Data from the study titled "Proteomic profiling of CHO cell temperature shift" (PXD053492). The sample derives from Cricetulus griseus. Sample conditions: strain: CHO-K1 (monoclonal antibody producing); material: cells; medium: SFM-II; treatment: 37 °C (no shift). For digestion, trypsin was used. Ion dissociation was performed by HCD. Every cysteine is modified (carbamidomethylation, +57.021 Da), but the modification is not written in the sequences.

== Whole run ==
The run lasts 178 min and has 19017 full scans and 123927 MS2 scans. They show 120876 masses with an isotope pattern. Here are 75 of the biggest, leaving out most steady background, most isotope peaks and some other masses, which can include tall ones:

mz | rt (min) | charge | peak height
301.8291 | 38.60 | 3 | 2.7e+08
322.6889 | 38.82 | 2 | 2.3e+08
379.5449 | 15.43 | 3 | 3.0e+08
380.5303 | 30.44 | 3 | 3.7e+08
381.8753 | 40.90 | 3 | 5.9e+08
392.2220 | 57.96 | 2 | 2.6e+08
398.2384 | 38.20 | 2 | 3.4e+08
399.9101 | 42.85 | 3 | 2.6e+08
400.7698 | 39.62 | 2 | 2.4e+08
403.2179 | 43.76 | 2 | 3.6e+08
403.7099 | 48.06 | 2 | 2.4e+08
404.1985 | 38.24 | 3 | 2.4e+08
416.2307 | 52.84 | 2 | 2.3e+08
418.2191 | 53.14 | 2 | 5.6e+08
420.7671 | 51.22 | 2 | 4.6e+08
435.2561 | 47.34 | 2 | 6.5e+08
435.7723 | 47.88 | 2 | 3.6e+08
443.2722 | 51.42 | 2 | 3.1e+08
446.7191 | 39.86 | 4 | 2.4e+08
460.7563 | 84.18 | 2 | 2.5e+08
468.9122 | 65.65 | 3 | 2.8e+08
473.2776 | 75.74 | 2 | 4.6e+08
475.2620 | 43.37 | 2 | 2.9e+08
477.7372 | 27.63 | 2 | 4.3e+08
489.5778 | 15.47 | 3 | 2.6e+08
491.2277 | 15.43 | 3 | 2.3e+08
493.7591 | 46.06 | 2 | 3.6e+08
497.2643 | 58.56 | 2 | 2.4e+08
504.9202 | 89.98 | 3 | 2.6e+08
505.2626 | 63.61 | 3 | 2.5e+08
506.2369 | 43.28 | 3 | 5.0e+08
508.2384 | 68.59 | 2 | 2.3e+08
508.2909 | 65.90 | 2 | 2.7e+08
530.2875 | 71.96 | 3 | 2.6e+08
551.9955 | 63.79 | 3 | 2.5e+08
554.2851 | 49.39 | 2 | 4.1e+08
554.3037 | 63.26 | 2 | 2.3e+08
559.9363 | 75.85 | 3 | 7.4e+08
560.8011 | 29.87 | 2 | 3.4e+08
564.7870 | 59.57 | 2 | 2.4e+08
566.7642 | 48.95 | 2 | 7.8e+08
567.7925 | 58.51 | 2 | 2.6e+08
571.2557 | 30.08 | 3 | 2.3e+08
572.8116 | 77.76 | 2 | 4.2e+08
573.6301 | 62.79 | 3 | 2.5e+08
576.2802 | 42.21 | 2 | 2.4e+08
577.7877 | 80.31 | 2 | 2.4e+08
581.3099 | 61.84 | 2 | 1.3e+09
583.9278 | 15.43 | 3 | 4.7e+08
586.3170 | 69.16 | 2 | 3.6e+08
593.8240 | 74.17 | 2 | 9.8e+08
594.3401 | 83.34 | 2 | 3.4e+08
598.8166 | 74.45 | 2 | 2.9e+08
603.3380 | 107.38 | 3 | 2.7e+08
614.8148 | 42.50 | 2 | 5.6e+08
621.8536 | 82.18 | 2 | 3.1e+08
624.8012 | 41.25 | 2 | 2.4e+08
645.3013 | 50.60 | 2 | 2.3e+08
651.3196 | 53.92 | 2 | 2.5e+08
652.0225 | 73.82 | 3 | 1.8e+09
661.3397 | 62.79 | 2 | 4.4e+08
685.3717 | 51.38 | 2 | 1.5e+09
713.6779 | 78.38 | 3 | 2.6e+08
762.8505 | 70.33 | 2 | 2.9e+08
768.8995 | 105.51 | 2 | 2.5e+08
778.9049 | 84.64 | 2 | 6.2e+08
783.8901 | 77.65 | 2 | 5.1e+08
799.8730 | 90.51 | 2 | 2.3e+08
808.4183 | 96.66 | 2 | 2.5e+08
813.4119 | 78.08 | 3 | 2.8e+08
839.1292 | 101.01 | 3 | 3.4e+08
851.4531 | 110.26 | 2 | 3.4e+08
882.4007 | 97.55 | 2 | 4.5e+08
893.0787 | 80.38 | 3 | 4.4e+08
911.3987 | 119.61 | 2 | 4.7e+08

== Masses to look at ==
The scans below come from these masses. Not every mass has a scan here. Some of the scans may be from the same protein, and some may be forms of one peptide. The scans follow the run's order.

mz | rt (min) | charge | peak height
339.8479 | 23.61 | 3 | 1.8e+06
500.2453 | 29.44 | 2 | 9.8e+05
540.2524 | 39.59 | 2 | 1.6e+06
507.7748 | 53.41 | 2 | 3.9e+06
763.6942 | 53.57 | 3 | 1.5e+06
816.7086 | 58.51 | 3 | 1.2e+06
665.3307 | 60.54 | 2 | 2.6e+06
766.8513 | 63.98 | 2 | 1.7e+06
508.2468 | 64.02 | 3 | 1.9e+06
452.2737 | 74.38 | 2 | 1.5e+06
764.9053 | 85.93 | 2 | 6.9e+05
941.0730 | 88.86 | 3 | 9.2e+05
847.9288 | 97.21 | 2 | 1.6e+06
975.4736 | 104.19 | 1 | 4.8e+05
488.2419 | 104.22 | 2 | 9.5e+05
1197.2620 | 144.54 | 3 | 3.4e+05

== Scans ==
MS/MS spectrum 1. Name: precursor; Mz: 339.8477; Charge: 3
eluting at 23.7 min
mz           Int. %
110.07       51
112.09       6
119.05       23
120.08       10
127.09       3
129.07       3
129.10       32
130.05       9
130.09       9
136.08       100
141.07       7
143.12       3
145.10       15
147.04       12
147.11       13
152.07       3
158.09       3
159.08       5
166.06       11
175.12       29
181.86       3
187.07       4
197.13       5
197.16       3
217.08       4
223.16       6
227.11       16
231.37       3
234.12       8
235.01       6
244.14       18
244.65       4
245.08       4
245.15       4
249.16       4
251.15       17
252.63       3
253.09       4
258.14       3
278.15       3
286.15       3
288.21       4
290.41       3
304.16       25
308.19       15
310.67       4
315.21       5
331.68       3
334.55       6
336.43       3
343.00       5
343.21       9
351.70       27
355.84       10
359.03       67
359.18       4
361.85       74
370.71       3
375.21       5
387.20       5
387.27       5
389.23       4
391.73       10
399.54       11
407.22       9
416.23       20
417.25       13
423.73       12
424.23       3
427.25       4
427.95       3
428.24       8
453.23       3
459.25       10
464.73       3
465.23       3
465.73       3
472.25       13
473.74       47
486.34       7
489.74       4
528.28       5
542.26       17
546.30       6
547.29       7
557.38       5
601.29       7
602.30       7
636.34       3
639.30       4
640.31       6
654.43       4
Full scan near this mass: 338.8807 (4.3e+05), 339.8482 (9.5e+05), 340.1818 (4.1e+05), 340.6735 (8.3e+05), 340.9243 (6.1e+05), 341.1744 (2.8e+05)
Peak assignments: y1 +R (175.12) | y2 +E (304.16) | y3 +L (417.25) | y4 +E (546.30) | b2 +SR (244.14) | b3 +V (343.21) | b4 +E (472.25) | b5 +E (601.29) | y1-NH3 (158.09) | y2-H2O (286.15) | y4-H2O (528.28) | b2-NH3 (227.11) | a3 (315.21) | immonium R-NH3 (112.09)
Matches: {"SRVEELER": "90%"}
Protein: Dynactin 3 (Dctn3, A0A3L7I3D1)

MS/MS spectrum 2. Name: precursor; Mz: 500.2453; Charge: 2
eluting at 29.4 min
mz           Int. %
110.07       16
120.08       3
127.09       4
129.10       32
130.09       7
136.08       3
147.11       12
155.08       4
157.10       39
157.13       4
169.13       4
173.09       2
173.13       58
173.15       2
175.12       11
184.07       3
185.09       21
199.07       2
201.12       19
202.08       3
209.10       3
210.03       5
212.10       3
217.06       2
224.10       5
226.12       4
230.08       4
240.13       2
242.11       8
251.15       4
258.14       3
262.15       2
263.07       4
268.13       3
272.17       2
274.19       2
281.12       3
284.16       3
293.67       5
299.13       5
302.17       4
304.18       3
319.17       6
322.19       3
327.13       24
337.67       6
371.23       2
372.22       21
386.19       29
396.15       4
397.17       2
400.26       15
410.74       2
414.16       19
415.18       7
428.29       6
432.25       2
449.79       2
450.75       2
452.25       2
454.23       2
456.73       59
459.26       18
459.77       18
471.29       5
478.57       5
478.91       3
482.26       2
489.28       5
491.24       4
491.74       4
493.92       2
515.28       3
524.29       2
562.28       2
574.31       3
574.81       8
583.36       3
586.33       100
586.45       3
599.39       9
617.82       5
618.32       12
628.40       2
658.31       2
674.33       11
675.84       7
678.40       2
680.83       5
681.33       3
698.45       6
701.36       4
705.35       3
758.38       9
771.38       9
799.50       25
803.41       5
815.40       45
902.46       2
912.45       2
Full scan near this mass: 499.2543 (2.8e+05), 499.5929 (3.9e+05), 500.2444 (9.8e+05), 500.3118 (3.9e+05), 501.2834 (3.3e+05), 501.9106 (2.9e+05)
Peak assignments: y1 +R (175.12) | y2 +S (262.15) | y3 +G (319.17) | y4 +L (432.25) | y5 +G (489.28) | y6 +P (586.33) | y6²⁺ (293.67) | y7 +D (701.36) | y8 +G (758.38) | y9 +G (815.40) | y10 +P (912.45) | y10²⁺ (456.73) | b2 +SP (185.09) | b3 +G (242.11) | b4 +G (299.13) | b5 +D (414.16) | b8 +PGL (681.33) | b3-H2O (224.10) | b4-H2O (281.12) | b5-H2O (396.15) | a2 (157.10) | parent-H2O²⁺ (491.24) | parent-NH3²⁺ (491.74) | internal PG-CO (127.09) | internal PG (155.08) | internal PGG (212.10) | internal GGD (230.08) | internal LGS-H2O (240.13) | internal LGS (258.14) | internal PGGD (327.13)
Matches: {"SPGGDPGLGSR": "99%"}
Protein: 182 kDa tankyrase-1-binding protein (Tnks1bp1, A0A9J7JM77)
Another precursor seems to contribute: TVTVKVPQK [z=2] - y1 (147.11) | b2 (201.12) | b3 (302.17) | y3 (372.22) | y4 (471.29) | y5 (599.39) | b6 (628.40) | y6 (698.45) | y7 (799.50)

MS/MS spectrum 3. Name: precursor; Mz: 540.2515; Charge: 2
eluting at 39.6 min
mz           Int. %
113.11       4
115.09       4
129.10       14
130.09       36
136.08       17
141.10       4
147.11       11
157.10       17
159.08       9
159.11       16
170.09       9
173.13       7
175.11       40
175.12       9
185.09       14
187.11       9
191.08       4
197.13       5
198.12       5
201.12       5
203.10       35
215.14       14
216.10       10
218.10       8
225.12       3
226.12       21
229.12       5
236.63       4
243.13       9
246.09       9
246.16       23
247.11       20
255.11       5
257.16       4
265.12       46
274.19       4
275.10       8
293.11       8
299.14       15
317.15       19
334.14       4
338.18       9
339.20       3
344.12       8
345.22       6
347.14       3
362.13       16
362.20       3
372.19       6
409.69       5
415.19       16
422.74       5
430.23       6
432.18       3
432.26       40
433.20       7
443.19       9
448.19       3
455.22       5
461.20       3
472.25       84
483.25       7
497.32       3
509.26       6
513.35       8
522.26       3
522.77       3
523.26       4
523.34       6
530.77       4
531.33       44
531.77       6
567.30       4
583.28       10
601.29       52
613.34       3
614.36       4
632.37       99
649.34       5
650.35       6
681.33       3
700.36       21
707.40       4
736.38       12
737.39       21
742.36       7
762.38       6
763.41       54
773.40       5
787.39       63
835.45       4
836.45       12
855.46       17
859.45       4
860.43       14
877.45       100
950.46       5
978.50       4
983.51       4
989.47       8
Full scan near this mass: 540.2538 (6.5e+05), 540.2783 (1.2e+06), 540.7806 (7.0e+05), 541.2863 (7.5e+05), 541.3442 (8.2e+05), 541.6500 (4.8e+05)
Peak assignments: y1 +R (175.12) | y2 +A (246.16) | y4 +PE (472.25) | y4²⁺ (236.63) | y5 +E (601.29) | y6 +V (700.36) | y7 +S (787.39) | y8 +Y (950.46) | b2 +EY (293.11) | y4-NH3 (455.22) | y5-H2O (583.28) | b2-H2O (275.10) | b3-H2O (362.13) | b4-H2O (461.20) | a2 (265.12) | immonium Y (136.08)
Matches: {"EYSVEPEAR": "99%"}
Protein: Bifunctional lysine-specific demethylase and histidyl-hydroxylase (Riox2, A0A061I8U2)
Another precursor seems to contribute: TTNMTVSAVR [z=2] - b2 (203.10) | y2 (274.19) | b3 (317.15) | y3 (345.22) | y4 (432.26) | b4 (448.19) | y6 (632.37) | y7 (763.41) | y8 (877.45) | y9 (978.50)

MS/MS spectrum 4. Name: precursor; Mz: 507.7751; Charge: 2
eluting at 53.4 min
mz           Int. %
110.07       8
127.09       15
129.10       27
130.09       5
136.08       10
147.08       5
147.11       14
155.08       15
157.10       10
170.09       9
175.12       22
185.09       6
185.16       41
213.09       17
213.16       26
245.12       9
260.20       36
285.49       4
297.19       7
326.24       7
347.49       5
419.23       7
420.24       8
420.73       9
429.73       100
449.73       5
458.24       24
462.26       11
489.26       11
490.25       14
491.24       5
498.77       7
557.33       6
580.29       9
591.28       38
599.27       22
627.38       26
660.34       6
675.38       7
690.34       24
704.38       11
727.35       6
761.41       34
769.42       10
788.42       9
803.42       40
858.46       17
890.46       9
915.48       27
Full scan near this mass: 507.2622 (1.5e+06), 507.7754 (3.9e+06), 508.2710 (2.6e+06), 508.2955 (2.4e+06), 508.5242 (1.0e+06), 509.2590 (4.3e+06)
Peak assignments: y1 +K (147.11) | y2 +L (260.20) | y4 +SD (462.26) | y6 +LE (704.38) | y7 +G (761.41) | y8 +P (858.46) | y8²⁺ (429.73) | y9 +G (915.48) | y9²⁺ (458.24) | b2 +VG (157.10) | y1-NH3 (130.09) | y8-H2O²⁺ (420.73) | y9-NH3²⁺ (449.73) | a2 (129.10) | parent-H2O²⁺ (498.77) | internal GP-CO (127.09) | internal GP (155.08) | internal PGLESD (599.27)
Matches: {"VGPGLESDLK": "99%"}
Protein: 182 kDa tankyrase-1-binding protein (Tnks1bp1, A0A9J7JM77)

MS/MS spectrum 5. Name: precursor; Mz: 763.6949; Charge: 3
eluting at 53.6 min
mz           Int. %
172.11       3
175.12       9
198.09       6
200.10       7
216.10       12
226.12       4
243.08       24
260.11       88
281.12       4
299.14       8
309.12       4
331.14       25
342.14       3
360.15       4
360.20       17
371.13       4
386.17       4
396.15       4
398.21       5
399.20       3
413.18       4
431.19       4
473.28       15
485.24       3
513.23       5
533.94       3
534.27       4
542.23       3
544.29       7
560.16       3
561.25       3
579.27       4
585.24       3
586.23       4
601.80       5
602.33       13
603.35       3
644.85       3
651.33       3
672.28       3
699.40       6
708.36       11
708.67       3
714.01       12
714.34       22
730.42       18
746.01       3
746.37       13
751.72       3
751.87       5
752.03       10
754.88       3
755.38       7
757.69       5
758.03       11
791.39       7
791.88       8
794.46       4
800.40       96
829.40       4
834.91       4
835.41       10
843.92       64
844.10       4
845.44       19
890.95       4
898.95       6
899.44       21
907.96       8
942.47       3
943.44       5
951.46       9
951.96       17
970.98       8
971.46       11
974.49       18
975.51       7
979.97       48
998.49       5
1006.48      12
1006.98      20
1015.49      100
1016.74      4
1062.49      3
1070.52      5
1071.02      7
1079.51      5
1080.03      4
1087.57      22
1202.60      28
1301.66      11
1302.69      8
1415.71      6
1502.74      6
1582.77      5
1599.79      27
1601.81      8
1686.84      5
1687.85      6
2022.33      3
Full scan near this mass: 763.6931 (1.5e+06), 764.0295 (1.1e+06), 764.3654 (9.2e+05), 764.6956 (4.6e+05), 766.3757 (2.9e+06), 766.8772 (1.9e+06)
Peak assignments: y1 +R (175.12) | y3 +GQ (360.20) | y4 +I (473.28) | y5 +E (602.33) | y6 +K (730.42) | y7 +D (845.44) | y8 +E (974.49) | y9 +L (1087.57) | y9²⁺ (544.29) | y10 +D (1202.60) | y10²⁺ (601.80) | y11 +V (1301.66) | y11²⁺ (651.33) | y12 +N (1415.71) | y12²⁺ (708.36) | y13 +S (1502.74) | y13²⁺ (751.87) | y14 +P (1599.79) | y14²⁺ (800.40) | y15 +S (1686.84) | y15²⁺ (843.92) | y16²⁺ +Q (907.96) | y17²⁺ +S (951.46) | y18²⁺ +G (979.97) | y19²⁺ +A (1015.49) | y20²⁺ +Q (1079.51) | b2 +MQ (260.11) | b3 +A (331.14) | y14-NH3 (1582.77) | y14-H2O²⁺ (791.39) | y14-NH3²⁺ (791.88) | y15-H2O²⁺ (834.91) | y15-NH3²⁺ (835.41) | y16-H2O²⁺ (898.95) | y16-NH3²⁺ (899.44) | y17-H2O²⁺ (942.47) | y18-H2O²⁺ (970.98) | y18-NH3²⁺ (971.46) | y19-H2O²⁺ (1006.48) | y19-NH3²⁺ (1006.98) | y20-H2O²⁺ (1070.52) | y20-NH3²⁺ (1071.02) | b2-NH3 (243.08) | b4-NH3 (371.13) | b6-H2O (585.24) | b6-NH3 (586.23) | b7-H2O (672.28) | parent-H2O³⁺ (757.69) | parent-NH3³⁺ (758.03) | internal QA-CO (172.11) | internal SQ-H2O (198.09) | internal QA (200.10) | internal SQ (216.10) | internal PSN-H2O (281.12) | internal PSN (299.14) | internal GSQS (360.15) | internal SPSN (386.17) | internal PSNV (398.21) | internal PSNVD (513.23) | y17²⁺ isotope (951.96) | y15 isotope (1687.85)
Matches: {"MQAGSQSPSNVDLEDKEIGQR": "99%"}
Protein: 182 kDa tankyrase-1-binding protein (Tnks1bp1, A0A9J7JM77)

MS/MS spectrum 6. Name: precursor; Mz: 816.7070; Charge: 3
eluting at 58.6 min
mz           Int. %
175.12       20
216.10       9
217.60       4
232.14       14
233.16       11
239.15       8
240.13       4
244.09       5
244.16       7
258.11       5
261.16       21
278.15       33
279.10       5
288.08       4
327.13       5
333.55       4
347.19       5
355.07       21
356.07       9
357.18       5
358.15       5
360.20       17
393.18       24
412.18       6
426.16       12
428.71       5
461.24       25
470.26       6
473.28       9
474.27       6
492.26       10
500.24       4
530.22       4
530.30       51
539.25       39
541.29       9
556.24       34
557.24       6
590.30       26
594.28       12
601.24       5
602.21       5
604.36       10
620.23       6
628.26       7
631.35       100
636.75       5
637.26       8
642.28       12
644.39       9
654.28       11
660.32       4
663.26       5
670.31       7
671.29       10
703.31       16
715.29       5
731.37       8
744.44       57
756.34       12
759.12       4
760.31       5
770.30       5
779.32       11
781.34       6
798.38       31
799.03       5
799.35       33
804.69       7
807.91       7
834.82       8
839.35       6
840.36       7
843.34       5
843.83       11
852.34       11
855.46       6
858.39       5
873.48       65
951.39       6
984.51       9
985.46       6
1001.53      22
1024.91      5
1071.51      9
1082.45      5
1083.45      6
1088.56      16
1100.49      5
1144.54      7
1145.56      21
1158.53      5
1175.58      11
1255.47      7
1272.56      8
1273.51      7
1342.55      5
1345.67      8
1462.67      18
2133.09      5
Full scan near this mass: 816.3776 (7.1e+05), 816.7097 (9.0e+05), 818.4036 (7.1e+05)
Peak assignments: y1 +R (175.12) | y2 +G (232.14) | y3 +Q (360.20) | y4 +L (473.28) | y5 +G (530.30) | y6 +T (631.35) | y7 +I (744.44) | y8 +E (873.48) | y9 +Q (1001.53) | y10 +S (1088.56) | y11 +S (1175.58) | y14 +DGD (1462.67) | b4 (500.24) | b8 (985.46) | b9 +D (1100.49) | b15²⁺ (852.34) | y8-H2O (855.46) | y9-NH3 (984.51) | y9-H2O²⁺ (492.26) | b2-H2O (239.15) | b2-NH3 (240.13) | b5-H2O (539.25) | b6-NH3 (654.28) | b7-NH3 (840.36) | b9-H2O (1082.45) | b9-NH3 (1083.45) | b11-NH3²⁺ (628.26) | b13-NH3²⁺ (715.29) | b15-H2O²⁺ (843.34) | b15-NH3²⁺ (843.83) | internal SQ (216.10) | internal DQ (244.09) | internal QE (258.11) | internal DGD (288.08)
Matches: {"QKDQGNWQDGDSSQEITGLQGR with an M+1 precursor": "98%"}
Protein: 182 kDa tankyrase-1-binding protein (Tnks1bp1, A0A9J7JM77)

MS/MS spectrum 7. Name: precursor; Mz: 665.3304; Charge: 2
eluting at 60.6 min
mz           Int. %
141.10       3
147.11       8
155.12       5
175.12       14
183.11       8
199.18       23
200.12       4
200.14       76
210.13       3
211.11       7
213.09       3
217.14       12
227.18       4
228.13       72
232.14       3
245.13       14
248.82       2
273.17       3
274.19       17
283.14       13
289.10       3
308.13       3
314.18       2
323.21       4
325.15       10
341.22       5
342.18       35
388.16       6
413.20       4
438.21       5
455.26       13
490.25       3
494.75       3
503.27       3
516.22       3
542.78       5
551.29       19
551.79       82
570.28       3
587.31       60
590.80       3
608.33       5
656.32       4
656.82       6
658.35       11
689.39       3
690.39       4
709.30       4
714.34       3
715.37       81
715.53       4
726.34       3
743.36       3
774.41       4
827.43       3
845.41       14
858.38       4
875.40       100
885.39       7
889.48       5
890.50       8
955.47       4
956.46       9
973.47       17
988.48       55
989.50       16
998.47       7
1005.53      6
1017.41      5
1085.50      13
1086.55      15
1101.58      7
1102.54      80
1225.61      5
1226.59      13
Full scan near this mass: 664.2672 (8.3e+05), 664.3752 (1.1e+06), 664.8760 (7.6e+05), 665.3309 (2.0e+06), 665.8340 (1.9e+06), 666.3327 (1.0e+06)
Peak assignments: y1 +R (175.12) | y2 +V (274.19) | y5 +PSE (587.31) | y6 +A (658.35) | y7 +G (715.37) | y8 +C (875.40) | y8²⁺ (438.21) | y9 +L (988.48) | y9²⁺ (494.75) | y10 +N (1102.54) | b2 +NL (228.13) | b3 +N (342.18) | b4 +L (455.26) | b7 +CGA (743.36) | y5-NH3 (570.28) | y8-NH3 (858.38) | y10-NH3 (1085.50) | b2-H2O (210.13) | b2-NH3 (211.11) | b3-NH3 (325.15) | a2 (200.14) | parent-H2O²⁺ (656.32) | parent-NH3²⁺ (656.82) | internal CGA (289.10) | internal LNL (341.22) | internal NLC (388.16) | internal PSEV (413.20)
Matches: {"NLNLCGAPSEVR": "99%"}
Protein: 182 kDa tankyrase-1-binding protein (Tnks1bp1, A0A9J7JM77)

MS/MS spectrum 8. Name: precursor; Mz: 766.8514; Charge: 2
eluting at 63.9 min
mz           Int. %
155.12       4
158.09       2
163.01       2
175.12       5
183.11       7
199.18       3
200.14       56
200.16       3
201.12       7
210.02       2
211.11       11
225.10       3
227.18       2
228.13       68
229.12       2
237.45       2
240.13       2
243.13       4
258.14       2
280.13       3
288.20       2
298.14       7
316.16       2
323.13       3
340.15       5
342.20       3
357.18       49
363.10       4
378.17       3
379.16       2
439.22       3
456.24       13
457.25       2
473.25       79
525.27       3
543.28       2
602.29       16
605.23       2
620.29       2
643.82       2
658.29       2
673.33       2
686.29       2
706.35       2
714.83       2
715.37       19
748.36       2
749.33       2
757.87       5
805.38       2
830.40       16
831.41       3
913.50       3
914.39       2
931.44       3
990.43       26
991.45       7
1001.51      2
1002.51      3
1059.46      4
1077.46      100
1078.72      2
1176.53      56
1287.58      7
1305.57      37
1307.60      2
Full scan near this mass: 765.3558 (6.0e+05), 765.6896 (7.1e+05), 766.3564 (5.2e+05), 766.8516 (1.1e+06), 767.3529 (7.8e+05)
Peak assignments: y1 +R (175.12) | y5 (473.25) | y6 +E (602.29) | y7 +L (715.37) | y8 +D (830.40) | y9 +C (990.43) | y10 +S (1077.46) | y11 +V (1176.53) | y12 +E (1305.57) | b2 +NL (228.13) | b3 +E (357.18) | b5 +VS (543.28) | y1-NH3 (158.09) | y10-H2O (1059.46) | b2-NH3 (211.11) | b3-NH3 (340.15) | b4-NH3 (439.22) | b5-H2O (525.27) | b8-NH3 (914.39) | a2 (200.14) | internal LE (243.13) | internal LEV (342.20) | internal SCD (363.10)
Matches: {"NLEVSCDLEPGGSR": "99%"}
Protein: 182 kDa tankyrase-1-binding protein (Tnks1bp1, A0A9J7JM77)

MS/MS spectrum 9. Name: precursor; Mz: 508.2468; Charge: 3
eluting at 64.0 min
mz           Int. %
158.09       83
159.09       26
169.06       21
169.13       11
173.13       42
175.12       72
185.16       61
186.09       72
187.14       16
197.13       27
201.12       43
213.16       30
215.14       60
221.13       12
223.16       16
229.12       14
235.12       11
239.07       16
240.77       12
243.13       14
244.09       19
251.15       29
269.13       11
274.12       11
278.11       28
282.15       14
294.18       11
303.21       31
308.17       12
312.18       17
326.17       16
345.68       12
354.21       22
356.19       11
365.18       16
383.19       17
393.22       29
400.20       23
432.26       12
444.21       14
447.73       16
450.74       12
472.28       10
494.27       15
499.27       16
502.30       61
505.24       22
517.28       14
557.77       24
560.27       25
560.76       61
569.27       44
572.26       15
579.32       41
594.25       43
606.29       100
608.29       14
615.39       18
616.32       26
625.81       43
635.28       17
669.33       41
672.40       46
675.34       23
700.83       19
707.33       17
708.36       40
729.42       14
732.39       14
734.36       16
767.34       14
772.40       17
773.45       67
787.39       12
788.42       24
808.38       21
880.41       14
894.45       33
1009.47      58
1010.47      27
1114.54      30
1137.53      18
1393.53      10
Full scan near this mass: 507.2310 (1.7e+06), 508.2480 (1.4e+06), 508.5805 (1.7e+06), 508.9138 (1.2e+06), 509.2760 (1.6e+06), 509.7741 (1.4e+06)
Peak assignments: y1 +R (175.12) | y2 +K (303.21) | y3 +E (432.26) | y4 +F (579.32) | y5 +E (708.36) | y6 +W (894.45) | y7 +D (1009.47) | y7²⁺ (505.24) | y8 +Q (1137.53) | y8²⁺ (569.27) | y9²⁺ +L (625.81) | y10²⁺ +S (669.33) | b2 +NA (186.09) | y5-H2O²⁺ (345.68) | y8-H2O²⁺ (560.27) | y8-NH3²⁺ (560.76) | b2-NH3 (169.06) | a2 (158.09) | immonium W (159.09)
Matches: {"NASLQDWEFEKR": "99%"}
Protein: 182 kDa tankyrase-1-binding protein (Tnks1bp1, A0A9J7JM77)

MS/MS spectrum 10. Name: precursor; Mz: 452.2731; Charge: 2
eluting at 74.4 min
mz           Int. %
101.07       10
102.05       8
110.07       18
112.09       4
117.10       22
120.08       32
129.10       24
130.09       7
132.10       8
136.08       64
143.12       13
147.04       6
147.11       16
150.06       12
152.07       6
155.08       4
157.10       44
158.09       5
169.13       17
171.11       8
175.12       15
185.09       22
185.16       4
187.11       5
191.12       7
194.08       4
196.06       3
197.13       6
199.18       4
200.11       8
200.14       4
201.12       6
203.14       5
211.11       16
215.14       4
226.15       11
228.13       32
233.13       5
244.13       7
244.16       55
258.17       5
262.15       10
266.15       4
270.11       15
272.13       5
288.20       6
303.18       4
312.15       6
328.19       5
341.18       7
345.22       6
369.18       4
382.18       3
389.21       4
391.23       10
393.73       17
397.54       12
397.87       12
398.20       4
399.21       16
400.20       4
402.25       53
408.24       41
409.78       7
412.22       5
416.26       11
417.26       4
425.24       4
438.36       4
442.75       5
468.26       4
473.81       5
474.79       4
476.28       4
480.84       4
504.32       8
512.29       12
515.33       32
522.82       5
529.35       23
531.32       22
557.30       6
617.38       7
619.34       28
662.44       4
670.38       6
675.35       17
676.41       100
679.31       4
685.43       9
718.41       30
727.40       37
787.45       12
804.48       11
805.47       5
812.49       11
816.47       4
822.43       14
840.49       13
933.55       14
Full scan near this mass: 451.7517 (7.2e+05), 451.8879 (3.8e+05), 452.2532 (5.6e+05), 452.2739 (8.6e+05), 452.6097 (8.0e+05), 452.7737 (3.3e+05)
Peak assignments: y1 +R (175.12) | y2 +L (288.20) | y3 +Q (416.26) | y4 +L (529.35) | y5 +F (676.41) | y6 +Q (804.48) | b2 +VQ (228.13) | y1-NH3 (158.09) | y6-NH3 (787.45) | b2-NH3 (211.11) | a2 (200.14) | immonium Q (101.07) | immonium R-NH3 (112.09) | immonium F (120.08)
Matches: {"VQFLQLR": "99%"}
Protein: Bifunctional lysine-specific demethylase and histidyl-hydroxylase (Riox2, A0A061I8U2)

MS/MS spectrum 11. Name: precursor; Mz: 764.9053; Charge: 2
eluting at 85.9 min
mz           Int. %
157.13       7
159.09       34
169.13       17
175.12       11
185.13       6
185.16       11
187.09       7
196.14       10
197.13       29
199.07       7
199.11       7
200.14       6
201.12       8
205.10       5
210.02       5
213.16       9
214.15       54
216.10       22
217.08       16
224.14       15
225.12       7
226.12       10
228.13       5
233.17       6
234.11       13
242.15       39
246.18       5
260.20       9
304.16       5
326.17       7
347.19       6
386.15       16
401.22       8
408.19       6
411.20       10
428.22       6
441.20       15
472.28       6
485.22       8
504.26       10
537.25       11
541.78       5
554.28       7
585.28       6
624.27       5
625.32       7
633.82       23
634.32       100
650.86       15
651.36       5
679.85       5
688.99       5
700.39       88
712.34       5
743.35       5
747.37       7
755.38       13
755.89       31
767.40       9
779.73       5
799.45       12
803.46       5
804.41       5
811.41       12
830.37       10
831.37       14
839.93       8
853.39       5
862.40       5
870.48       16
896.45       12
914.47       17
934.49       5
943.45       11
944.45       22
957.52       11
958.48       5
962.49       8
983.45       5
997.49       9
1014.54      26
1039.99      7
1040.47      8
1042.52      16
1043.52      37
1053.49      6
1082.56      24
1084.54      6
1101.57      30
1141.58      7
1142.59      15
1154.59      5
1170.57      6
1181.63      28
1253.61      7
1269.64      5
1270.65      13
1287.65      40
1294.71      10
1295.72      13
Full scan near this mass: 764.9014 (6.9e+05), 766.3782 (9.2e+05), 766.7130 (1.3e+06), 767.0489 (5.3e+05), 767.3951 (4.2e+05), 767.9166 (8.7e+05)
Peak assignments: y2 +LK (260.20) | y4 +ED (504.26) | y6 +PV (700.39) | y7 +V (799.45) | y8 +A (870.48) | y9 +S (957.52) | y10 +G (1014.54) | y11 +S (1101.57) | y12 +W (1287.65) | b2 +QI (242.15) | b3 +W (428.22) | b11 (1154.59) | y11-NH3 (1084.54) | y12-H2O (1269.64) | b2-H2O (224.14) | b2-NH3 (225.12) | b3-NH3 (411.20) | b5-H2O (554.28) | b7-H2O (712.34) | b8-H2O (811.41) | a2 (214.15) | parent-H2O²⁺ (755.89) | internal GSA (216.10) | internal PVE (326.17) | internal PVED (441.20) | immonium W (159.09)
Matches: {"QIWSGSAVPVEDLK": "99%"}
Protein: Bifunctional lysine-specific demethylase and histidyl-hydroxylase (Riox2, A0A061I8U2)

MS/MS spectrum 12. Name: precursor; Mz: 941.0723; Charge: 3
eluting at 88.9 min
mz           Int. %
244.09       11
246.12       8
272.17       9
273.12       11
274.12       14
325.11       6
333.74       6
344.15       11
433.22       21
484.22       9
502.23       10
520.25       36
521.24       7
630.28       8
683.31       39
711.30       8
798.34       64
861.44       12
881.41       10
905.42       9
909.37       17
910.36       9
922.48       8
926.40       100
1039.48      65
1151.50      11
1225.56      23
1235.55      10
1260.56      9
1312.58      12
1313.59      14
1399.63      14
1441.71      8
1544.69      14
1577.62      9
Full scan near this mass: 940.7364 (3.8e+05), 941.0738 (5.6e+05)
Peak assignments: y5 (433.22) | y6 +S (520.25) | y7 +Y (683.31) | y8 +D (798.34) | y9 +Q (926.40) | y10 +L (1039.48) | y11 +W (1225.56) | y12 +S (1312.58) | y13 +S (1399.63) | b3 +GSQ (273.12) | b4 +A (344.15) | b6 +SA (502.23) | b7 +Q (630.28) | y9-NH3 (909.37) | y21-NH3²⁺ (1151.50) | b6-H2O (484.22) | internal QD (244.09) | internal SW-CO (246.12) | internal SW (274.12)
Matches: {"GSQASAQQDQEFGSSSWLQDYSGGGSR with an M+1 precursor": "98%"}
Protein: 182 kDa tankyrase-1-binding protein (Tnks1bp1, A0A9J7JM77)

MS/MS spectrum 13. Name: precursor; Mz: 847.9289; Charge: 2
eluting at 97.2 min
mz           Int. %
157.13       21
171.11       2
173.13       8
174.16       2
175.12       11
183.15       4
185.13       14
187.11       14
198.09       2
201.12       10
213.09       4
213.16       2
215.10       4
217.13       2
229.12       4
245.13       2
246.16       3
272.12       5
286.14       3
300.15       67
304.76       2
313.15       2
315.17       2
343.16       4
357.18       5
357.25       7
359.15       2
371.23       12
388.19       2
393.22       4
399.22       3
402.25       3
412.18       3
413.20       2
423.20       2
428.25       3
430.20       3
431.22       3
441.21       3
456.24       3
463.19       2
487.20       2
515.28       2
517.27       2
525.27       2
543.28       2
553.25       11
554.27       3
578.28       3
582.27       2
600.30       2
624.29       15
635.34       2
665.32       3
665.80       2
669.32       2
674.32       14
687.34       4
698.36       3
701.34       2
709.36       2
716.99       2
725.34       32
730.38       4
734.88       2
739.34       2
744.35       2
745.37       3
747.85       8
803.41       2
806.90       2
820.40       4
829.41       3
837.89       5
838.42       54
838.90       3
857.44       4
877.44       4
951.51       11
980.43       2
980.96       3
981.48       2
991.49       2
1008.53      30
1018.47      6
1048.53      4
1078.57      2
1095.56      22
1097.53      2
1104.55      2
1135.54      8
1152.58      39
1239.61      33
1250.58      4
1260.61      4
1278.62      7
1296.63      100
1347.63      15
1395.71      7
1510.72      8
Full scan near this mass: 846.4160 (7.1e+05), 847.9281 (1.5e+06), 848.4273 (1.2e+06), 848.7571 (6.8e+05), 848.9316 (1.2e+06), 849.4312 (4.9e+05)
Peak assignments: y1 +R (175.12) | y2 +A (246.16) | y3 +F (393.22) | y4 +C (553.25) | y5 +A (624.29) | y6 +T (725.34) | y7 +L (838.42) | y8 +I (951.51) | y9 +G (1008.53) | y10 +S (1095.56) | y11 +G (1152.58) | y12 +S (1239.61) | y13 +G (1296.63) | y14 +V (1395.71) | y14²⁺ (698.36) | y15 +D (1510.72) | b2 +AL (185.13) | b3 +D (300.15) | b4 +V (399.22) | b5 +G (456.24) | b6 +S (543.28) | b7 +G (600.30) | b8 +S (687.34) | b9 +G (744.35) | b10 +I (857.44) | y7-H2O (820.40) | y9-NH3 (991.49) | y13-H2O (1278.62) | y16-H2O²⁺ (803.41) | b6-H2O (525.27) | b8-H2O (669.32) | a2 (157.13) | a4 (371.23) | a5 (428.25) | a6 (515.28) | internal GI (171.11) | internal DV-CO (187.11) | internal LD-CO (201.12) | internal DV (215.10) | internal LD (229.12) | internal DVG (272.12) | internal GSGI (315.17) | internal DVGS (359.15)
Matches: {"ALDVGSGSGILTACFAR": "99%"}
Protein: Protein-L-isoaspartate O-methyltransferase (H671_2g5640, A0A061IK25)

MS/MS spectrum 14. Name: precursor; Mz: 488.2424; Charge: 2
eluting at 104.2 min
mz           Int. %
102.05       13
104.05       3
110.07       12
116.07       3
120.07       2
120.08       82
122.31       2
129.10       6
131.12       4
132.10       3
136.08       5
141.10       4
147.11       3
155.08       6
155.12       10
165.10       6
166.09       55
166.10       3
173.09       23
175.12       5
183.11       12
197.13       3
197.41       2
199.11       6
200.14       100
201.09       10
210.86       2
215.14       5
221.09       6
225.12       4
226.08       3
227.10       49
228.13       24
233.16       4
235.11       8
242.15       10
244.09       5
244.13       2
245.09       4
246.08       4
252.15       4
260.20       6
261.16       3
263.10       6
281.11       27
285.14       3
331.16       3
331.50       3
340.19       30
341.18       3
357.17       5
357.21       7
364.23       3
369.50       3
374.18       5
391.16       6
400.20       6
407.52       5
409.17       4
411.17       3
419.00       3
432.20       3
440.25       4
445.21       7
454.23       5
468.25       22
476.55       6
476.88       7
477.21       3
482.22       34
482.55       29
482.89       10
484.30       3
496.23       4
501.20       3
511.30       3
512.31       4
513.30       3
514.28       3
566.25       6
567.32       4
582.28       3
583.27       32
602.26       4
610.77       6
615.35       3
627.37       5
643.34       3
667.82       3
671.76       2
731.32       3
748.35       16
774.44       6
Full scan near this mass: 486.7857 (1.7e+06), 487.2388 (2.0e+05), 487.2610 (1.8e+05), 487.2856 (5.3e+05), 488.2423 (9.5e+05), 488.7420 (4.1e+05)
Peak assignments: y1 +F (166.09) | y2 +D (281.11) | y3 +Q (409.17) | y6 +PEL (748.35) | b2 +NI (228.13) | b4 +PE (454.23) | y2-H2O (263.10) | y3-H2O (391.16) | y6-NH3 (731.32) | a2 (200.14) | internal IPE (340.19) | internal PELQ (468.25) | internal PELQD (583.27) | immonium E (102.05) | immonium F (120.08)
Matches: {"NIPELQDF": "98%"}
Protein: Acetoacetyl-CoA synthetase (Aacs, A0A8C2MQ59)

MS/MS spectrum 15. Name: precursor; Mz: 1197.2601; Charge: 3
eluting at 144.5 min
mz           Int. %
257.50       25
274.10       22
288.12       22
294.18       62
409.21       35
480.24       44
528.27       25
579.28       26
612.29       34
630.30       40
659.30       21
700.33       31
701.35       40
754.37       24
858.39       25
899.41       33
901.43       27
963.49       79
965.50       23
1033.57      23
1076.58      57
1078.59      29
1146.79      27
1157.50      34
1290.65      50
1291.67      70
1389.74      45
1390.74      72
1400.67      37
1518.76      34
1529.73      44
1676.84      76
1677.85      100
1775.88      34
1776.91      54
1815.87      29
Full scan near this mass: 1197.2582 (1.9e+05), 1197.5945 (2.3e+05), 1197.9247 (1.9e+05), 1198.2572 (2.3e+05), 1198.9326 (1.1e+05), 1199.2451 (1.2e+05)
Peak assignments: -
Matches: unknown
Seems to contain ions of: ALSDATAAAEEGEALQWVVGTEVDVINQQLADFK [z=3] - y2 (294.18) | y3 (409.21) | y4 (480.24) | b8 (701.35) | y8 (963.49) | y9 (1076.58) | y12 (1389.74) | y15 (1676.84)

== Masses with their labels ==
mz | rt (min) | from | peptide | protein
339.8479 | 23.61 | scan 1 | SRVEELER | Dctn3
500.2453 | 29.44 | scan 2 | SPGGDPGLGSR | Tnks1bp1
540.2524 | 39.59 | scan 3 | EYSVEPEAR | Riox2
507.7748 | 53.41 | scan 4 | VGPGLESDLK | Tnks1bp1
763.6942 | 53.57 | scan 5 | MQAGSQSPSNVDLEDKEIGQR | Tnks1bp1
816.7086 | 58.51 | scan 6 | QKDQGNWQDGDSSQEITGLQGR with an M+1 precursor | Tnks1bp1
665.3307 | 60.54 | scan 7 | NLNLCGAPSEVR | Tnks1bp1
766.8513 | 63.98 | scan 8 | NLEVSCDLEPGGSR | Tnks1bp1
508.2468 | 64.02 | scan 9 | NASLQDWEFEKR | Tnks1bp1
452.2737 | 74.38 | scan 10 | VQFLQLR | Riox2
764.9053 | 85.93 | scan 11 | QIWSGSAVPVEDLK | Riox2
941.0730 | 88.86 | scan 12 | GSQASAQQDQEFGSSSWLQDYSGGGSR with an M+1 precursor | Tnks1bp1
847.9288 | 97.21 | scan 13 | ALDVGSGSGILTACFAR | Protein-L-isoaspartate O-methyltransferase (A0A061IK25)
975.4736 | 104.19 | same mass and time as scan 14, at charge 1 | NIPELQDF | Aacs
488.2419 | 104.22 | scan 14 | NIPELQDF | Aacs
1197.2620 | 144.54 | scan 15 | unknown | -

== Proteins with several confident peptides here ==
- Scans 2, 4, 5, 6, 7, 8, 9 and 12: 8 peptides of 182 kDa tankyrase-1-binding protein (Tnks1bp1, A0A9J7JM77). These scans cover residues 753-763, 864-875, 916-942, 1016-1058, 1293-1306, 1323-1334 and 1341-1350 of its 1701 residues.
- Scans 3, 10 and 11: 3 peptides of Bifunctional lysine-specific demethylase and histidyl-hydroxylase (Riox2, A0A061I8U2). These scans cover residues 119-125, 208-216 and 429-442 of its 465 residues.